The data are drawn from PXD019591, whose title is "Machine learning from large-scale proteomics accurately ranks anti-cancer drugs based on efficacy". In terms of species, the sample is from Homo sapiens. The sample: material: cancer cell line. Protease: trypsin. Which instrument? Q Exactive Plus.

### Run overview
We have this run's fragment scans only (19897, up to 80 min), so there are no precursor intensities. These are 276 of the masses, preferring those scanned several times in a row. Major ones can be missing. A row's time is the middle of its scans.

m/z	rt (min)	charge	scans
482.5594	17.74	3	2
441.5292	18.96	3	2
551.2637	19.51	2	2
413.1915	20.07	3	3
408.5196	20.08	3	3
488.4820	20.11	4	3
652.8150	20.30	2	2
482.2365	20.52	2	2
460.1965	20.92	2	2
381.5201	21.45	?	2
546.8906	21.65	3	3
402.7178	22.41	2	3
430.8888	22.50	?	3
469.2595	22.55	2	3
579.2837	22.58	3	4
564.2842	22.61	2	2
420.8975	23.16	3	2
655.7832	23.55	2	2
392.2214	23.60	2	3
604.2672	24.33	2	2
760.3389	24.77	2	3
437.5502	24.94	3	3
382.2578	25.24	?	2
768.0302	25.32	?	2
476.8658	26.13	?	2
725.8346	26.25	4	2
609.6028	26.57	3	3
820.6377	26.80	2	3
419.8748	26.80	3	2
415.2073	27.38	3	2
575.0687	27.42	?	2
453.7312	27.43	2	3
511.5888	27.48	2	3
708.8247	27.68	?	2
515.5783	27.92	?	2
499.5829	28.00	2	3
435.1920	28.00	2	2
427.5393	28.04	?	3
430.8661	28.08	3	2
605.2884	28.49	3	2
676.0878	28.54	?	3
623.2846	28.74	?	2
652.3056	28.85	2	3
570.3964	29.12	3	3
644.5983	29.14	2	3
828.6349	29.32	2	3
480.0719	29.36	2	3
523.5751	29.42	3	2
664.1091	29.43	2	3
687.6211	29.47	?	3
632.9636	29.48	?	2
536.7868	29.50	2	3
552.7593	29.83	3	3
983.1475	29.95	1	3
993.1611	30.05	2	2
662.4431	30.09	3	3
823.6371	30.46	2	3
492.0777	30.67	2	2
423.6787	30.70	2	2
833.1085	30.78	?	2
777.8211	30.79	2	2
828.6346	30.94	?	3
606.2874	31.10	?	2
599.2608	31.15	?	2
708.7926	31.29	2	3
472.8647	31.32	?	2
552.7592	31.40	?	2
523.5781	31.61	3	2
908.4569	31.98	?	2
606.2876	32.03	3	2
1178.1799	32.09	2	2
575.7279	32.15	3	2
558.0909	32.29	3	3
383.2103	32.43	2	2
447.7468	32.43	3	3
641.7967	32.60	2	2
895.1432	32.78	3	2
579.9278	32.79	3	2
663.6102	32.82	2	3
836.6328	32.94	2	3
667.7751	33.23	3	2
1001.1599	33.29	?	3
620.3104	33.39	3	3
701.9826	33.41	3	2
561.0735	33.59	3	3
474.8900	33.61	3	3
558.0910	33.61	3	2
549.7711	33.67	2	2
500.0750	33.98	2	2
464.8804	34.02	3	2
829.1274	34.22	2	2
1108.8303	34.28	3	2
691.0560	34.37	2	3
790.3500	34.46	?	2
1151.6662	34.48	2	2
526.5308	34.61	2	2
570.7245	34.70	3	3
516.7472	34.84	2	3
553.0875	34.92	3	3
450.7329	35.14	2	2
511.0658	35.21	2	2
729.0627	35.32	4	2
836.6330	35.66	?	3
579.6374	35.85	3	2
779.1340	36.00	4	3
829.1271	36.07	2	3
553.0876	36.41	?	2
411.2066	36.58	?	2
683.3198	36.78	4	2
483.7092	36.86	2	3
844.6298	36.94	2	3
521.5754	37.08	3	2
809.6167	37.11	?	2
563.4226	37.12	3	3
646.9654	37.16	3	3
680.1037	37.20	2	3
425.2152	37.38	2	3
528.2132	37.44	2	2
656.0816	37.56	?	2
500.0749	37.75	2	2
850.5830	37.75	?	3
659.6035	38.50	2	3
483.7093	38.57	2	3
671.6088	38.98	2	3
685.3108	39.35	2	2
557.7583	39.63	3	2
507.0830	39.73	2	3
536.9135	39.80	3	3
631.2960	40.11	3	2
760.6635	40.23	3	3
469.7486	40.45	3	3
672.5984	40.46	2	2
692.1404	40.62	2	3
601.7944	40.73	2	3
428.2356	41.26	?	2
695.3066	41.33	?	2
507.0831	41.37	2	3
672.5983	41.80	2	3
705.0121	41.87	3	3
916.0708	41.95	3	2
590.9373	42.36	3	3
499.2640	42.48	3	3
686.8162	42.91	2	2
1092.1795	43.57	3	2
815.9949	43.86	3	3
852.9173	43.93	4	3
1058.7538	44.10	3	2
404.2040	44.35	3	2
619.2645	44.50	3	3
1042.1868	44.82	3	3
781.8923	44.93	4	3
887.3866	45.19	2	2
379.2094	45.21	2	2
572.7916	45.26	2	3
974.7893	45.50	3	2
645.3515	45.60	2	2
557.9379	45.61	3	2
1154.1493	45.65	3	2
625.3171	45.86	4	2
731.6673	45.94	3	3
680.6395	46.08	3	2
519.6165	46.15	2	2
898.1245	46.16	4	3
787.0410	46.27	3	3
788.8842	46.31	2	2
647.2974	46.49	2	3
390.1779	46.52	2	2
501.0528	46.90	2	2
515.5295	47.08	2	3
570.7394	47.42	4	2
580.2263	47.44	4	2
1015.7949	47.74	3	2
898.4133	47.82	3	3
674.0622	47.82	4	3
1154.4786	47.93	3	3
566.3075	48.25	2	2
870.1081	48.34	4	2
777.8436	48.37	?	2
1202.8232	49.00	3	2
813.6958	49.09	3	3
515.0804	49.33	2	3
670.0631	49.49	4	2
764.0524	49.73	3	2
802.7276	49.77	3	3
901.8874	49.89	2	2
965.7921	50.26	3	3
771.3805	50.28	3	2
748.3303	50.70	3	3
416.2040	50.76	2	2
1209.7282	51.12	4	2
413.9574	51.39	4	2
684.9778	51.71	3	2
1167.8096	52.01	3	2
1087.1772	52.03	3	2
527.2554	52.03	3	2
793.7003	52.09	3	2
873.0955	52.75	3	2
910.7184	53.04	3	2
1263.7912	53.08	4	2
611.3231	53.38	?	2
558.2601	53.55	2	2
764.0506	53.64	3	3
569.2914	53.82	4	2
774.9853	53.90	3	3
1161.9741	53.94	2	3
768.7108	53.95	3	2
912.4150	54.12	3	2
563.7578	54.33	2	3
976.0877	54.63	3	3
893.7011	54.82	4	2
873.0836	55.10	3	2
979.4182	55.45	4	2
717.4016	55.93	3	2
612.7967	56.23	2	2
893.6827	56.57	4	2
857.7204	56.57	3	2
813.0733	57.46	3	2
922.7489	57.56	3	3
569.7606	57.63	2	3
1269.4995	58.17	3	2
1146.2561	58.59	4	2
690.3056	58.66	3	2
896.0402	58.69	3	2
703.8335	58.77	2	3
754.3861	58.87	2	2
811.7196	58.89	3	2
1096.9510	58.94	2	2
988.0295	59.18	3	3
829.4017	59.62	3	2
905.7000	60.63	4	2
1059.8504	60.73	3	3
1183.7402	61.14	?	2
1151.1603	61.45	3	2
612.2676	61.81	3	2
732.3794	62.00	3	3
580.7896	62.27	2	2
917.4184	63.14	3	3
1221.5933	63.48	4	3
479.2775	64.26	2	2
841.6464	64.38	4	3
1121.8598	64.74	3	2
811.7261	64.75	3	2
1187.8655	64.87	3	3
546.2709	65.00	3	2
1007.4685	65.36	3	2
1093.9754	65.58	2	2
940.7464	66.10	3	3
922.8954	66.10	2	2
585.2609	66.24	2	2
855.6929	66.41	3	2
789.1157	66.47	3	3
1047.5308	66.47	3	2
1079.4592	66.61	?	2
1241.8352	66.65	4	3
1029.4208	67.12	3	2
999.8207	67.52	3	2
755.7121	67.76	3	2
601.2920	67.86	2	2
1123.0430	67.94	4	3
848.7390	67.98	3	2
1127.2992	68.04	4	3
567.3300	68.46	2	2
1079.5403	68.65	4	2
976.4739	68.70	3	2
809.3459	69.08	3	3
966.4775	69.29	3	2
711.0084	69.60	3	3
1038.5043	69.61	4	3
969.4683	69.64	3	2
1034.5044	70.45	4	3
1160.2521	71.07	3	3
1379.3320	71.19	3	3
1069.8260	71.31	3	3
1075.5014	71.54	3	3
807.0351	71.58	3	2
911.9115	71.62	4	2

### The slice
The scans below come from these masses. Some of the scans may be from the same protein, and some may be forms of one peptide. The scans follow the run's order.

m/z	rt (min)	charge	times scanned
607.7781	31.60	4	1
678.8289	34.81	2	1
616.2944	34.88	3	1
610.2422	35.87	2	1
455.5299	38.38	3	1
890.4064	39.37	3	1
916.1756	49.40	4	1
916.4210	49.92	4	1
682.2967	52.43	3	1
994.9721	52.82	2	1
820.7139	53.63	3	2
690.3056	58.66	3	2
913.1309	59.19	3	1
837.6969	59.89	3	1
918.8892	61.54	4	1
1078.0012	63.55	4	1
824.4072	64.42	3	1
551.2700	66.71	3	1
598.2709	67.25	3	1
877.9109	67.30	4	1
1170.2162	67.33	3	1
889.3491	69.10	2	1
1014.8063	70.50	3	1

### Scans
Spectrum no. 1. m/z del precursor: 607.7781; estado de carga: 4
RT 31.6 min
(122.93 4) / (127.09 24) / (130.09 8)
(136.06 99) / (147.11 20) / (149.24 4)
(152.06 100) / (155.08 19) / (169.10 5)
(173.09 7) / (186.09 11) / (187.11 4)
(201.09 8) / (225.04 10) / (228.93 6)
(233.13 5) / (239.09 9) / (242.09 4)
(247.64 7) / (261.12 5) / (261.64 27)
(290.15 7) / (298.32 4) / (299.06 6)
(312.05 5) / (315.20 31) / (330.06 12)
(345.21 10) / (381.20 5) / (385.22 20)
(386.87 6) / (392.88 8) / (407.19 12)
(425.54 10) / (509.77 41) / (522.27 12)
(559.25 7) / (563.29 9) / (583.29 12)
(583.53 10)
Sequences that fit:
#1 RVEHGSGLTRT(ph)PSSEEIS(ph)PTK: less likely, 25%
#2 RVEHGSGLTRTPSS(ph)EEIS(ph)PTK: less likely, 10%
#3 RVEHGSGLTRTPS(ph)SEEIS(ph)PTK: less likely, 10%
#4 RVEHGS(ph)GLTRTPSSEEIS(ph)PTK: less likely, 5%
The peaks do not settle the modification site.
Source protein: RalA-binding protein 1 (RALBP1, Q15311), if the peptide is right
Fragment ions (first sequence):
ion	m/z
y1-NH3	130.09
y1	147.11
b4++	261.64
b5++	290.15
y3	345.21
b3	385.22
b11+++	425.54
b4	522.27

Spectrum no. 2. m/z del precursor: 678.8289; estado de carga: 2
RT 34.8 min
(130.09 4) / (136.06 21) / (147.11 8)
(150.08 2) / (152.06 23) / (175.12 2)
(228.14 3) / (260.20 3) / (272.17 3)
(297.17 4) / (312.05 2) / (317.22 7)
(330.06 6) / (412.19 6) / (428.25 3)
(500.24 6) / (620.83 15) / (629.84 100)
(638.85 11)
Sequences that fit:
#1 RAS(ph)DTSLTQGLK: highly likely, 90%
Source protein: Serine/threonine-protein kinase SIK1 (SIK1, P57059)
Fragment ions:
ion	m/z
y1-NH3	130.09
y1	147.11
b2	228.14
y2	260.20
b3-H3PO4	297.17
y3	317.22
b4-H3PO4	412.19
y4-NH3	428.25
b10-H3PO4++	500.24
prec-H3PO4++	629.84

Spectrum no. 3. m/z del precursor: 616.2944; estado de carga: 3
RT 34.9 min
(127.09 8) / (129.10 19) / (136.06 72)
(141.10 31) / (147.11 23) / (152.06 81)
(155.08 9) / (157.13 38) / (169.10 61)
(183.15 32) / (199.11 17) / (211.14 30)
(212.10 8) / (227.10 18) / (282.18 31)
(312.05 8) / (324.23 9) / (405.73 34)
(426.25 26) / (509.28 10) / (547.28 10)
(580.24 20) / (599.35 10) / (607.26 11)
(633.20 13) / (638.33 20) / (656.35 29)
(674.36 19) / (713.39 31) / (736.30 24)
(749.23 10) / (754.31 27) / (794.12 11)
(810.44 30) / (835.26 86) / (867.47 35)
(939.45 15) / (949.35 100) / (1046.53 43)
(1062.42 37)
Sequences that fit:
#1 RSS(ph)ITEPEGPGGPNIQK: about even, 50%
#2 RS(ph)SITEPEGPGGPNIQK: about even, 40%
The peaks do not settle the modification site.
Source protein: Apoptosis-stimulating of p53 protein 1 (PPP1R13B, Q96KQ4)
Fragment ions (first sequence):
ion	m/z
y1-H2O	129.10
y1	147.11
GPG internal	212.10
y8++	405.73
b4-H3PO4	426.25
y11++	547.28
y5	599.35
b5-H2O	607.26
y7	713.39
b6-H2O	736.30
b6	754.31
y8	810.44
y9	867.47
b9-H3PO4	939.45

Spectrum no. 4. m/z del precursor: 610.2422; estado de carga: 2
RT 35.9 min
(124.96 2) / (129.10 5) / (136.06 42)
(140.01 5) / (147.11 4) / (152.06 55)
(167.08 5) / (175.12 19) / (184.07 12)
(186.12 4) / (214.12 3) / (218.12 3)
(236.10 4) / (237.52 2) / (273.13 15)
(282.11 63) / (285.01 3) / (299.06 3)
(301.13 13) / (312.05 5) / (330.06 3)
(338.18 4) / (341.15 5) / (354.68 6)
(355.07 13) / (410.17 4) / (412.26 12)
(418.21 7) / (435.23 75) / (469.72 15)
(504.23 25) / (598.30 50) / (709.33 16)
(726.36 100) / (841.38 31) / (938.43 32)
Sequences that fit:
#1 GGS(ph)PDQYPYR: almost certain, 99%
Source protein: Partitioning defective 3 homolog B (PARD3B, Q8TEW8)
Fragment ions:
ion	m/z
y1	175.12
b3-H3PO4	184.07
y2	338.18
PDQ internal	341.15
y3-NH3	418.21
y3	435.23
y7++	469.72
y8-H3PO4++	504.23
y4	598.30
y5-NH3	709.33
y5	726.36
y6	841.38
y7	938.43

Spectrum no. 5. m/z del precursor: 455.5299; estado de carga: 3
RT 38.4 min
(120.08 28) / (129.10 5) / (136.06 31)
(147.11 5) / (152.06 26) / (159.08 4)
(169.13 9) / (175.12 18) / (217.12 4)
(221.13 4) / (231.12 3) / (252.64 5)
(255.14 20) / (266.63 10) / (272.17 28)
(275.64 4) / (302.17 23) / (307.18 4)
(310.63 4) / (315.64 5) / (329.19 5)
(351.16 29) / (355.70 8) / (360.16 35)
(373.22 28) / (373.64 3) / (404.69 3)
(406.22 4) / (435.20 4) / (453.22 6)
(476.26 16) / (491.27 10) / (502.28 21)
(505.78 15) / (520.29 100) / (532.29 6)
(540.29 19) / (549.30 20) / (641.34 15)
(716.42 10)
Sequences that fit:
#1 ASS(ph)RS(ph)PVFTPR: highly likely, 90%
#2 AS(ph)SRS(ph)PVFTPR: less likely, 10%
The peaks do not settle the modification site.
Source protein: Isoform 3 of Guanine nucleotide exchange factor VAV2 (VAV2, P52735-3)
Fragment ions (first sequence):
ion	m/z
immonium F	120.08
b2	159.08
y1	175.12
y2-NH3	255.14
y2	272.17
y3	373.22
y4-H2O	502.28
y4	520.29

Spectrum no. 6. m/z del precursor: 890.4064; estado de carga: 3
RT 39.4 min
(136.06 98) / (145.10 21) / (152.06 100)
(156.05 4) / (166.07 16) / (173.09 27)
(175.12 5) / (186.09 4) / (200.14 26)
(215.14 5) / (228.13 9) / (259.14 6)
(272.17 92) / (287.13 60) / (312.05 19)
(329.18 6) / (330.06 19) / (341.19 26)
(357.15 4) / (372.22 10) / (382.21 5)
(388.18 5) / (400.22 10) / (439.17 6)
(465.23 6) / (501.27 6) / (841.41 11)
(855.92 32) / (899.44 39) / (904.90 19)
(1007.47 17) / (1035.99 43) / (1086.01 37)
Sequences that fit:
#1 TANLTGTDSPETDASASLQQNKS(ph)PR: highly likely, 90%
Source protein: Partitioning defective 3 homolog B (PARD3B, Q8TEW8)
Fragment ions:
ion	m/z
a2	145.10
b2	173.09
y1	175.12
AN internal	186.09
NL-CO internal	200.14
LT internal	215.14
NL internal	228.13
a3	259.14
y2	272.17
b3	287.13
NLT internal	329.18
y3-H3PO4	341.19
a4	372.22
b4-H2O	382.21
b4	400.22
y3	439.17
b5	501.27
y16-H3PO4++	855.92
y17-H3PO4++	899.44
y19-H3PO4++	1007.47
y20-H3PO4++	1035.99

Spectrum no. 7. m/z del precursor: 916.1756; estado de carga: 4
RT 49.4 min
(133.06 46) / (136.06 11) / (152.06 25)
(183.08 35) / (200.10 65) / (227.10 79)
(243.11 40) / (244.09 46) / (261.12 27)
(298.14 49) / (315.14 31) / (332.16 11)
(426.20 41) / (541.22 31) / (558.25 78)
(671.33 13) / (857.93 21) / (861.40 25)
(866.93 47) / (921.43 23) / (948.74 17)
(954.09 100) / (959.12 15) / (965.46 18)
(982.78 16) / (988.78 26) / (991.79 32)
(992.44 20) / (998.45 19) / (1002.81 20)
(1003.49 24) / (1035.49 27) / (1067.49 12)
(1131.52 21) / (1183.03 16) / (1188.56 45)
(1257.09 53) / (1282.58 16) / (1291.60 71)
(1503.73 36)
Sequences that fit:
#1 AQQGPSAQGKPTYFREEEEEIHS(ph)PTLLPEAQN: highly likely, 85%
Source protein: Protein lin-28 homolog A (LIN28A, Q9H9Z2)
Fragment ions:
ion	m/z
y1	133.06
b2-NH3	183.08
b2	200.10
PE internal	227.10
y2-H2O	243.11
y2-NH3	244.09
y2	261.12
PEA internal	298.14
y3	332.16
PEAQ internal	426.20
y5-NH3	541.22
y5	558.25
y6	671.33
y24+++	965.46
b27+++	1035.49
b19++	1067.49
y10-H2O	1131.52
b21++	1188.56
b22++	1257.09
b23-H3PO4++	1291.60
b27-H3PO4++	1503.73

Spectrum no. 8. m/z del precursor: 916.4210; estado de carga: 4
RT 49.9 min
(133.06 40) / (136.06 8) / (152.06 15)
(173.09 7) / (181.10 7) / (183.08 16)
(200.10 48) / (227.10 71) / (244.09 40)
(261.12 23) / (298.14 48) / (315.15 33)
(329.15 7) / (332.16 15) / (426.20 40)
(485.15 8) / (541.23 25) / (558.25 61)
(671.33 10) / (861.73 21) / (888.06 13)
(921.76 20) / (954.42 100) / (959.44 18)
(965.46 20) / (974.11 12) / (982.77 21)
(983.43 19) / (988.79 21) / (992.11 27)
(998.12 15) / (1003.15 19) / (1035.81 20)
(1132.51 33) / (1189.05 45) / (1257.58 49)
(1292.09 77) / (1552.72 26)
Against scan 7, this peptide measures about 0.98 Da heavier. Recurring here: scan 7's b2, y1, y2, y3, y5 and y6. Moved by the same mass, divided by the ion's charge: that scan's b27+++ to 1035.81.
Sequences that fit:
#1 AQQ(deam)GPS(ph)AQGKPTYFREEEEEIHSPTLLPEAQN: more likely than not, 80%
#2 AQQGPS(ph)AQ(deam)GKPTYFREEEEEIHSPTLLPEAQN: less likely, 5%
Source protein: Protein lin-28 homolog A (LIN28A, Q9H9Z2)
Fragment ions (first sequence):
ion	m/z
y1	133.06
b2-NH3	183.08
b2	200.10
PE internal	227.10
y2-NH3	244.09
y2	261.12
PEA internal	298.14
b3	329.15
y3	332.16
PEAQ internal	426.20
y5-NH3	541.23
y5	558.25
y6	671.33
b26+++	998.12
b27+++	1035.81
y21-H2O++	1257.58
b23-H3PO4++	1292.09

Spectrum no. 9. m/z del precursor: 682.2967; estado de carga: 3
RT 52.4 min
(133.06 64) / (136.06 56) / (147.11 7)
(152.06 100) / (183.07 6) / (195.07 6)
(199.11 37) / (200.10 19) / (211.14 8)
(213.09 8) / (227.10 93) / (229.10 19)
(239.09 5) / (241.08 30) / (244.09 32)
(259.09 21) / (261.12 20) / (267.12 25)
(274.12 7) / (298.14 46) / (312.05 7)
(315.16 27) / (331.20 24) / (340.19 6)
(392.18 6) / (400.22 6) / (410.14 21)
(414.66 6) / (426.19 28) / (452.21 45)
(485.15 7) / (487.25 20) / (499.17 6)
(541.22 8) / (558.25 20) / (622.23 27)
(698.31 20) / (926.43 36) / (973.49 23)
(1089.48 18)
Relative to scan 7, this peptide measures about 1616.81 Da lighter. Shared peaks include scan 7's y1, y2 and y5.
Sequences that fit:
#1 EEEEEIHS(ph)PTLLPEAQN: more likely than not, 80%
#2 EEEEEIHSPT(ph)LLPEAQN: less likely, 5%
The peaks do not settle the modification site.
Source protein: Protein lin-28 homolog A (LIN28A, Q9H9Z2)
Fragment ions (first sequence):
ion	m/z
y1	133.06
b2-H2O	241.08
y2-NH3	244.09
b2	259.09
y2	261.12
PEA internal	298.14
LPE internal	340.19
b4-H2O	499.17
y5-NH3	541.22
y5	558.25
b10-H2O++	622.23

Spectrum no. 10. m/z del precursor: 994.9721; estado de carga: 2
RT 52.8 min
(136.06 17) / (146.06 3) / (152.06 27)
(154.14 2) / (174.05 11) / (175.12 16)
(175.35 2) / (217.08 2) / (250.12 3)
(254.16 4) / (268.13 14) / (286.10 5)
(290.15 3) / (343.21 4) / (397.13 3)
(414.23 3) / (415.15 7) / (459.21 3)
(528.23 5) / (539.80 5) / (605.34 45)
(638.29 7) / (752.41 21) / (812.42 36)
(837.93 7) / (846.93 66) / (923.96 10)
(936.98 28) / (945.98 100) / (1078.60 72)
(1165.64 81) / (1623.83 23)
Sequences that fit:
#1 TPS(ph)SEEISPTKFPGLYR: highly likely, 85%
#2 T(ph)PSSEEISPTKFPGLYR: less likely, 5%
The peaks do not settle the modification site.
Source protein: RalA-binding protein 1 (RALBP1, Q15311)
Fragment ions (first sequence):
ion	m/z
y1	175.12
SE internal	217.08
b3-H3PO4	268.13
SPTK internal	414.23
SEEI internal	459.21
y9++	539.80
y5	605.34
y6	752.41
y14++	812.42
y15-H3PO4++	846.93
prec-H3PO4++	945.98
y9	1078.60
y10	1165.64
y14	1623.83

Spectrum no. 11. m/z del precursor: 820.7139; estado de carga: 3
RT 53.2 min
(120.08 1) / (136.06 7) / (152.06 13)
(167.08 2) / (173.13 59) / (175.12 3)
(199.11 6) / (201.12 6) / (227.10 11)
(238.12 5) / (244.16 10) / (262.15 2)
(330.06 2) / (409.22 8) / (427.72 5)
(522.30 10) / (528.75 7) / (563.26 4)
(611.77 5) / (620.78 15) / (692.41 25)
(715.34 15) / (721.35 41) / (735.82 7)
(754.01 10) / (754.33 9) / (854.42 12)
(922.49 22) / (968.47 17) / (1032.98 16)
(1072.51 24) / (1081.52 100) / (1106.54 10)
Sequences that fit:
#1 SLPELDRDKSDS(ph)DTEGLLFSR: more likely than not, 75%
#2 SLPELDRDKS(ph)DSDTEGLLFSR: less likely, 25%
The peaks do not settle the modification site.
Source protein: Band 4.1-like protein 1 (EPB41L1, Q9H4G0)
Fragment ions (first sequence):
ion	m/z
immonium F	120.08
a2	173.13
y1	175.12
PE-CO internal	199.11
b2	201.12
PE internal	227.10
y2	262.15
y3	409.22
y4	522.30
y6	692.41
y19+++	754.01
y15-H3PO4++	854.42
y8	922.49
y17-H3PO4++	968.47
y19-H3PO4++	1081.52
y10-H3PO4	1106.54

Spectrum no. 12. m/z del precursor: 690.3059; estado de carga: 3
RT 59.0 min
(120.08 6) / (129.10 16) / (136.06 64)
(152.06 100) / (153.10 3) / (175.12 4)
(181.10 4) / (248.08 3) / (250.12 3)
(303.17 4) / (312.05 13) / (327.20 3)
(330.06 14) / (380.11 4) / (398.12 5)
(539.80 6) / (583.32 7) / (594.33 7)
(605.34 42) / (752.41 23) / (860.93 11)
Sequences that fit:
#1 T(ph)PS(ph)SEEISPTKFPGLYR: less likely, 35%
#2 T(ph)PSS(ph)EEISPTKFPGLYR: less likely, 35%
#3 T(ph)PSSEEIS(ph)PTKFPGLYR: less likely, 10%
The peaks do not settle the modification site.
Source protein: RalA-binding protein 1 (RALBP1, Q15311)
Fragment ions (first sequence):
ion	m/z
immonium F	120.08
y1	175.12
b2-H3PO4	181.10
y5++	303.17
PTK internal	327.20
y9++	539.80
y10++	583.32
y5	605.34
y6	752.41

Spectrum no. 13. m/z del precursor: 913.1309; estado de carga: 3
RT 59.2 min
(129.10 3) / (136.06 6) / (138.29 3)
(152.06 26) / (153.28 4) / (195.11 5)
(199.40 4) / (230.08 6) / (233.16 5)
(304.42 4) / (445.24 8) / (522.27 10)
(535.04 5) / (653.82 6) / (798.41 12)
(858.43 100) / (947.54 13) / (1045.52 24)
Sequences that fit:
#1 FIPRPPS(ph)VAPPPMVAEIPSAGTGPGSK: about even, 60%
Source protein: Y-box-binding protein 2 (YBX2, Q9Y2T7), if the peptide is right
Fragment ions:
ion	m/z
y1-H2O	129.10
PP internal	195.11
a2	233.16
y5	445.24
y17++	798.41
y10	858.43
b9-H3PO4	947.54
b9	1045.52

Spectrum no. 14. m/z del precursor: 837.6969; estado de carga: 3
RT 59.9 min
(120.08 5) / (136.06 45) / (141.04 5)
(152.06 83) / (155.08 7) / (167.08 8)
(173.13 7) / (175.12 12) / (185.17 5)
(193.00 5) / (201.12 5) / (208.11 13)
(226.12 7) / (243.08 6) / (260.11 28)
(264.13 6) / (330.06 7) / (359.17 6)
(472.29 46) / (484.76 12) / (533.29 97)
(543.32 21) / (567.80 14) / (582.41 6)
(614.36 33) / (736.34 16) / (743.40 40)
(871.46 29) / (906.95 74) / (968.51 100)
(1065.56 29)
Sequences that fit:
#1 VC(cam)VGS(ph)PPGPGFGSS(ph)PPGAEAAPSLR: highly likely, 85%
#2 VC(cam)VGS(ph)PPGPGFGS(ph)SPPGAEAAPSLR: less likely, 10%
The peaks do not settle the modification site.
Source protein: Serine/threonine-protein kinase ULK2 (ULK2, Q8IYT8)
Fragment ions (first sequence):
ion	m/z
immonium F	120.08
PG internal	155.08
SL-CO internal	173.13
y1	175.12
SL internal	201.12
PGA internal	226.12
b2	260.11
b3	359.17
y4	472.29
y10++	484.76
y11++	533.29
y5	543.32
y12-H3PO4++	567.80
y6	614.36
b8-H3PO4	736.34
y7	743.40
y9	871.46
y10	968.51
y11	1065.56

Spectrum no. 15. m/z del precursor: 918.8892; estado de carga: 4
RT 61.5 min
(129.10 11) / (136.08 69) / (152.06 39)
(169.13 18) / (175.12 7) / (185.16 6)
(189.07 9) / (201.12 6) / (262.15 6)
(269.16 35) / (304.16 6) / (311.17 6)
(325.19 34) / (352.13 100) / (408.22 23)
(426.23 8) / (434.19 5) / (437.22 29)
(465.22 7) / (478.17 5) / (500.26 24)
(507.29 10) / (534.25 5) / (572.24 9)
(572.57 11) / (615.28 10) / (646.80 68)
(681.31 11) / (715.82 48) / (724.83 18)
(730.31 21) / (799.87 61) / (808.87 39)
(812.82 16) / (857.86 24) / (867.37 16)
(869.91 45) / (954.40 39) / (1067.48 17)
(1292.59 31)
Sequences that fit:
#1 MGYLPVQTVLEGDNMET(ph)PASS(ph)PQLSHDDTHSR: about even, 55%
#2 MGYLPVQT(ph)VLEGDNMETPASS(ph)PQLSHDDTHSR: less likely, 30%
The peaks do not settle the modification site.
Source protein: Isoform 9 of Dystrophin (DMD, P11532-15)
Fragment ions (first sequence):
ion	m/z
immonium Y	136.08
y1	175.12
b2	189.07
TV internal	201.12
y2	262.15
PVQ internal	325.19
b3	352.13
PVQT internal	426.23
y7++	434.19
a4	437.22
b4	465.22
y4	500.26
y9++	534.25
y15+++	572.24
y15+++ iso1	572.57
y5	615.28
y11++	646.80
y12-H3PO4++	681.31
y13-H3PO4++	724.83
y6	730.31
y15-H3PO4++	808.87
y15++	857.86
y7	867.37
y8	954.40
y9	1067.48
y11	1292.59

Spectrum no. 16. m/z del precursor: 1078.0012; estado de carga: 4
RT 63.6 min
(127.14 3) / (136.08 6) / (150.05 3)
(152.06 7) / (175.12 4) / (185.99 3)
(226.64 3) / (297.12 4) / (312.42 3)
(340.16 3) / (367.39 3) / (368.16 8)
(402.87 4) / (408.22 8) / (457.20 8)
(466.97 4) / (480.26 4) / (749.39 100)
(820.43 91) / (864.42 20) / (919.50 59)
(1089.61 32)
Sequences that fit: not identified

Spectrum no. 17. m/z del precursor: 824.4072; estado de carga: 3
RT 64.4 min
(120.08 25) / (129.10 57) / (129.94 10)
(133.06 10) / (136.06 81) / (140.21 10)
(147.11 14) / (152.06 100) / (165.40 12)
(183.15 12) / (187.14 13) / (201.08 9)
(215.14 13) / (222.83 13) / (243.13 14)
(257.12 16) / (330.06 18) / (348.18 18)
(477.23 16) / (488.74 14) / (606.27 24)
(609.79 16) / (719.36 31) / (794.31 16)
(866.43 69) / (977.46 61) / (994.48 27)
Sequences that fit:
#1 IKTGS(ph)PGSEVVTLQQFLEESNK: about even, 55%
#2 IKTGSPGSEVVT(ph)LQQFLEESNK: less likely, 15%
#3 IKTGSPGS(ph)EVVTLQQFLEESNK: less likely, 10%
#4 IKT(ph)GSPGSEVVTLQQFLEESNK: less likely, 5%
The peaks do not settle the modification site.
Source protein: Girdin (CCDC88A, Q3V6T2)
Fragment ions (first sequence):
ion	m/z
immonium F	120.08
y1-H2O	129.10
y1	147.11
TL-CO internal	187.14
TL internal	215.14
LE internal	243.13
y3	348.18
y4	477.23
y8-H2O++	488.74
y5	606.27
b12-H2O++	609.79
y6	719.36
y7	866.43
y8-NH3	977.46
y8	994.48

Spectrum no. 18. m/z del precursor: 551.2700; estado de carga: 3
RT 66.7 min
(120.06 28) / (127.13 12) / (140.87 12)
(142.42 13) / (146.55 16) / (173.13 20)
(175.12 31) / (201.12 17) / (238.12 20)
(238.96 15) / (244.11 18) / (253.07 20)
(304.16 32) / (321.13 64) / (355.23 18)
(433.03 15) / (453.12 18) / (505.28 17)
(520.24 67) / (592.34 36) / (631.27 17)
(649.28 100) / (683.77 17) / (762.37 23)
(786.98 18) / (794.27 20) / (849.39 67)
Sequences that fit:
#1 S(ph)PAQILISLESEER: almost certain, 99%
Source protein: Isoform 9 of Dystrophin (DMD, P11532-15) (or a close relative)
Fragment ions:
ion	m/z
IS-CO internal	173.13
y1	175.12
IS internal	201.12
b3-H3PO4	238.12
y2	304.16
y4	520.24
b6-H3PO4	592.34
y5-H2O	631.27
y5	649.28
y7	849.39

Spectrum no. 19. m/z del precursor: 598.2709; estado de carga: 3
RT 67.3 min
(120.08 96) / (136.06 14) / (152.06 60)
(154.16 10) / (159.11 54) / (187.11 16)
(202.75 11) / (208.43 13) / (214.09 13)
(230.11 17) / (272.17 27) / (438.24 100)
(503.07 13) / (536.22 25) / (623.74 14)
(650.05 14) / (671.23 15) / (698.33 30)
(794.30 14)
Sequences that fit:
#1 SVFTSSLFQMEPS(ph)PR: highly likely, 90%
Source protein: Rho GTPase-activating protein 31 (ARHGAP31, Q2M1Z3)
Fragment ions:
ion	m/z
immonium F	120.08
a2	159.11
b2	187.11
y2	272.17
y4-H3PO4	438.24
y4	536.22
y6-H3PO4	698.33

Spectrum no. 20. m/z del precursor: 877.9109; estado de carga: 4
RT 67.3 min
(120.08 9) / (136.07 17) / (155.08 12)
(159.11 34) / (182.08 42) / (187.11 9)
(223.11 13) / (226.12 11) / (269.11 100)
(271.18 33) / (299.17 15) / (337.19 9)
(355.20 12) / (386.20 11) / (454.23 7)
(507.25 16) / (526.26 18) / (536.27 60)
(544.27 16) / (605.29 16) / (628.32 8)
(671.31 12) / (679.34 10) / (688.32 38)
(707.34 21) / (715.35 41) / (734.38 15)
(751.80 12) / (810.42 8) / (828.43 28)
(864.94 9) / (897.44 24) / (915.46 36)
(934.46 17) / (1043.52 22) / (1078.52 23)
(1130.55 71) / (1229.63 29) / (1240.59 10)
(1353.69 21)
Sequences that fit:
#1 SVPGALDKDS(ph)LEETEESIDALVSSQLSTNTHR: about even, 50%
#2 SVPGALDKDSLEET(ph)EESIDALVSSQLSTNTHR: less likely, 25%
#3 S(ph)VPGALDKDSLEETEESIDALVSSQLSTNTHR: less likely, 5%
#4 SVPGALDKDSLEETEES(ph)IDALVSSQLSTNTHR: less likely, 5%
The peaks do not settle the modification site.
Source protein: Synaptotagmin-like protein 5 (SYTL5, Q8TDW5)
Fragment ions (first sequence):
ion	m/z
a2	159.11
b2	187.11
PGA internal	226.12
PGALD internal	454.23
y5	628.32
y6	715.35
y7-H2O	810.42
y7	828.43
y16++	864.94
y9	1043.52
y10	1130.55
y11	1229.63

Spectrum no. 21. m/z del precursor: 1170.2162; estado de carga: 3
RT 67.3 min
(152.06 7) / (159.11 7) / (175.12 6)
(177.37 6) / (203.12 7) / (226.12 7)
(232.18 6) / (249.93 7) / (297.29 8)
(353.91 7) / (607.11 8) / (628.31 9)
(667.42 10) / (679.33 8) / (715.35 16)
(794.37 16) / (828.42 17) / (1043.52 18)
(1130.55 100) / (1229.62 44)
Sequences that fit:
#1 SVPGALDKDSLEETEES(ph)IDALVSSQLSTNTHR: less likely, 20%
#2 SVPGALDKDS(ph)LEETEESIDALVSSQLSTNTHR: less likely, 20%
#3 SVPGALDKDSLEET(ph)EESIDALVSSQLSTNTHR: less likely, 10%
#4 S(ph)VPGALDKDSLEETEESIDALVSSQLSTNTHR: less likely, 10%
The peaks do not settle the modification site.
Source protein: Synaptotagmin-like protein 5 (SYTL5, Q8TDW5), if the peptide is right
Fragment ions (first sequence):
ion	m/z
a2	159.11
y1	175.12
PGA internal	226.12
y5	628.31
y6	715.35
y7	828.42
y9	1043.52
y10	1130.55
y11	1229.62

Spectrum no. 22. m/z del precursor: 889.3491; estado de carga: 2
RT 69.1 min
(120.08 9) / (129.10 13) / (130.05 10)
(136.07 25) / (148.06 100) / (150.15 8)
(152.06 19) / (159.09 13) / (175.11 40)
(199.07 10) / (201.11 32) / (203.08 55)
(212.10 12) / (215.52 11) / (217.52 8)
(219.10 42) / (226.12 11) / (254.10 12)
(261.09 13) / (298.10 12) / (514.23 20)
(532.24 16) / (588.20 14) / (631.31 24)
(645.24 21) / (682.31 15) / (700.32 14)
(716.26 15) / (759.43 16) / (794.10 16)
Sequences that fit:
#1 AMESLVS(ph)VMTDEEGAE: about even, 55%
#2 AMESLVSVMT(ph)DEEGAE: less likely, 30%
The peaks do not settle the modification site.
Source protein: Isoform 9 of Dystrophin (DMD, P11532-15) (or a close relative)
Fragment ions (first sequence):
ion	m/z
y1-H2O	130.05
y1	148.06
b2	203.08
y2	219.10
ME internal	261.09
b5-H2O	514.23
b5	532.24
b6	631.31
b7-H3PO4	700.32

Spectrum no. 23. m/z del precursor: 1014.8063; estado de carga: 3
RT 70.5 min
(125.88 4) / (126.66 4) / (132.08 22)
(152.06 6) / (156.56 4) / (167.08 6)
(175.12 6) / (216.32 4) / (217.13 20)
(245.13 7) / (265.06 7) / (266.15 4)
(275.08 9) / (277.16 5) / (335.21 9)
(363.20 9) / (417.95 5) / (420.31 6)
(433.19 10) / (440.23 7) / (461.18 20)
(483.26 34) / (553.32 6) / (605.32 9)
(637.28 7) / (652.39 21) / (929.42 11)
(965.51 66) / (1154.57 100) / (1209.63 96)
Sequences that fit:
#1 NC(cam)PS(ph)PVPPLYLDDDGLPFPTDVIQHR: highly likely, 90%
Source protein: Phosphatidylinositol-3,5-bisphosphate 3-phosphatase MTMR4 (MTMR4, Q9NYA4)
Fragment ions:
ion	m/z
y1	175.12
PF-CO internal	217.13
PF internal	245.13
PS(ph) internal	265.06
b2	275.08
LY internal	277.16
y3	440.23
PS(ph)PV internal	461.18
y8++	483.26
y4	553.32
y10++	605.32
b6-H3PO4	637.28
y5	652.39
y8	965.51
y20++	1154.57
y10	1209.63

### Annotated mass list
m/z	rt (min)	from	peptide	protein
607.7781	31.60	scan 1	RVEHGSGLTRT(ph)PSSEEIS(ph)PTK (only a guess)	RALBP1, if the peptide is right
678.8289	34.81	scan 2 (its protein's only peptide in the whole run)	RAS(ph)DTSLTQGLK	SIK1 (rests on one peptide)
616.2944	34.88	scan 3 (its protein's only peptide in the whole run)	RSS(ph)ITEPEGPGGPNIQK (site uncertain)	PPP1R13B (rests on one peptide)
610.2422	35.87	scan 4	GGS(ph)PDQYPYR	PARD3B
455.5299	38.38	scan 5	ASS(ph)RS(ph)PVFTPR (site uncertain)	VAV2
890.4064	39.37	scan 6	TANLTGTDSPETDASASLQQNKS(ph)PR	PARD3B
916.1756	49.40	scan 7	AQQGPSAQGKPTYFREEEEEIHS(ph)PTLLPEAQN	LIN28A
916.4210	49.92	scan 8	AQQ(deam)GPS(ph)AQGKPTYFREEEEEIHSPTLLPEAQN (uncertain)	LIN28A
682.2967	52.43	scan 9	EEEEEIHS(ph)PTLLPEAQN (site uncertain)	LIN28A
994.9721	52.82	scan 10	TPS(ph)SEEISPTKFPGLYR (site uncertain)	RALBP1
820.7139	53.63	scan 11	SLPELDRDKSDS(ph)DTEGLLFSR (site uncertain)	EPB41L1
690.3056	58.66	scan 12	T(ph)PS(ph)SEEISPTKFPGLYR (site uncertain)	RALBP1
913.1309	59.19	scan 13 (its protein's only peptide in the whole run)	FIPRPPS(ph)VAPPPMVAEIPSAGTGPGSK (uncertain)	YBX2, if the peptide is right (rests on one peptide)
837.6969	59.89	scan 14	VC(cam)VGS(ph)PPGPGFGSS(ph)PPGAEAAPSLR (site uncertain)	ULK2
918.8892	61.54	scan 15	MGYLPVQTVLEGDNMET(ph)PASS(ph)PQLSHDDTHSR (site uncertain)	DMD
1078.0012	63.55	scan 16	not assigned	-
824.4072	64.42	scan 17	IKTGS(ph)PGSEVVTLQQFLEESNK (site uncertain)	CCDC88A
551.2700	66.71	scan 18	S(ph)PAQILISLESEER	DMD (or a close relative)
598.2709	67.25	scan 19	SVFTSSLFQMEPS(ph)PR	ARHGAP31
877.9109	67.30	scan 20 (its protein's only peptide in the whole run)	SVPGALDKDS(ph)LEETEESIDALVSSQLSTNTHR (site uncertain)	SYTL5 (rests on one peptide)
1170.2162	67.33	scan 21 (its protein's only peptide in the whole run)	SVPGALDKDSLEETEES(ph)IDALVSSQLSTNTHR (only a guess)	SYTL5, if the peptide is right (rests on one peptide)
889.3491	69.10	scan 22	AMESLVS(ph)VMTDEEGAE (site uncertain)	DMD (or a close relative)
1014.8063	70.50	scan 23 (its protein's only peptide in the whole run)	NC(cam)PS(ph)PVPPLYLDDDGLPFPTDVIQHR	MTMR4 (rests on one peptide)

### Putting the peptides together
- Scans 4 and 6: 2 peptides of Partitioning defective 3 homolog B (PARD3B, Q8TEW8). These scans cover residues 330-354 and 1182-1191 of its 1205 residues.
- Scans 7, 8 and 9: 2 peptides of Protein lin-28 homolog A (LIN28A, Q9H9Z2). These scans cover residues 178-209 of its 209 residues.
- Scans 15, 18 and 22: 3 peptides of Isoform 9 of Dystrophin (DMD, P11532-15). These scans cover residues 932-963, 1017-1030 and 1215-1230 of its 1230 residues. 2 of the peptides could also come from a close relative.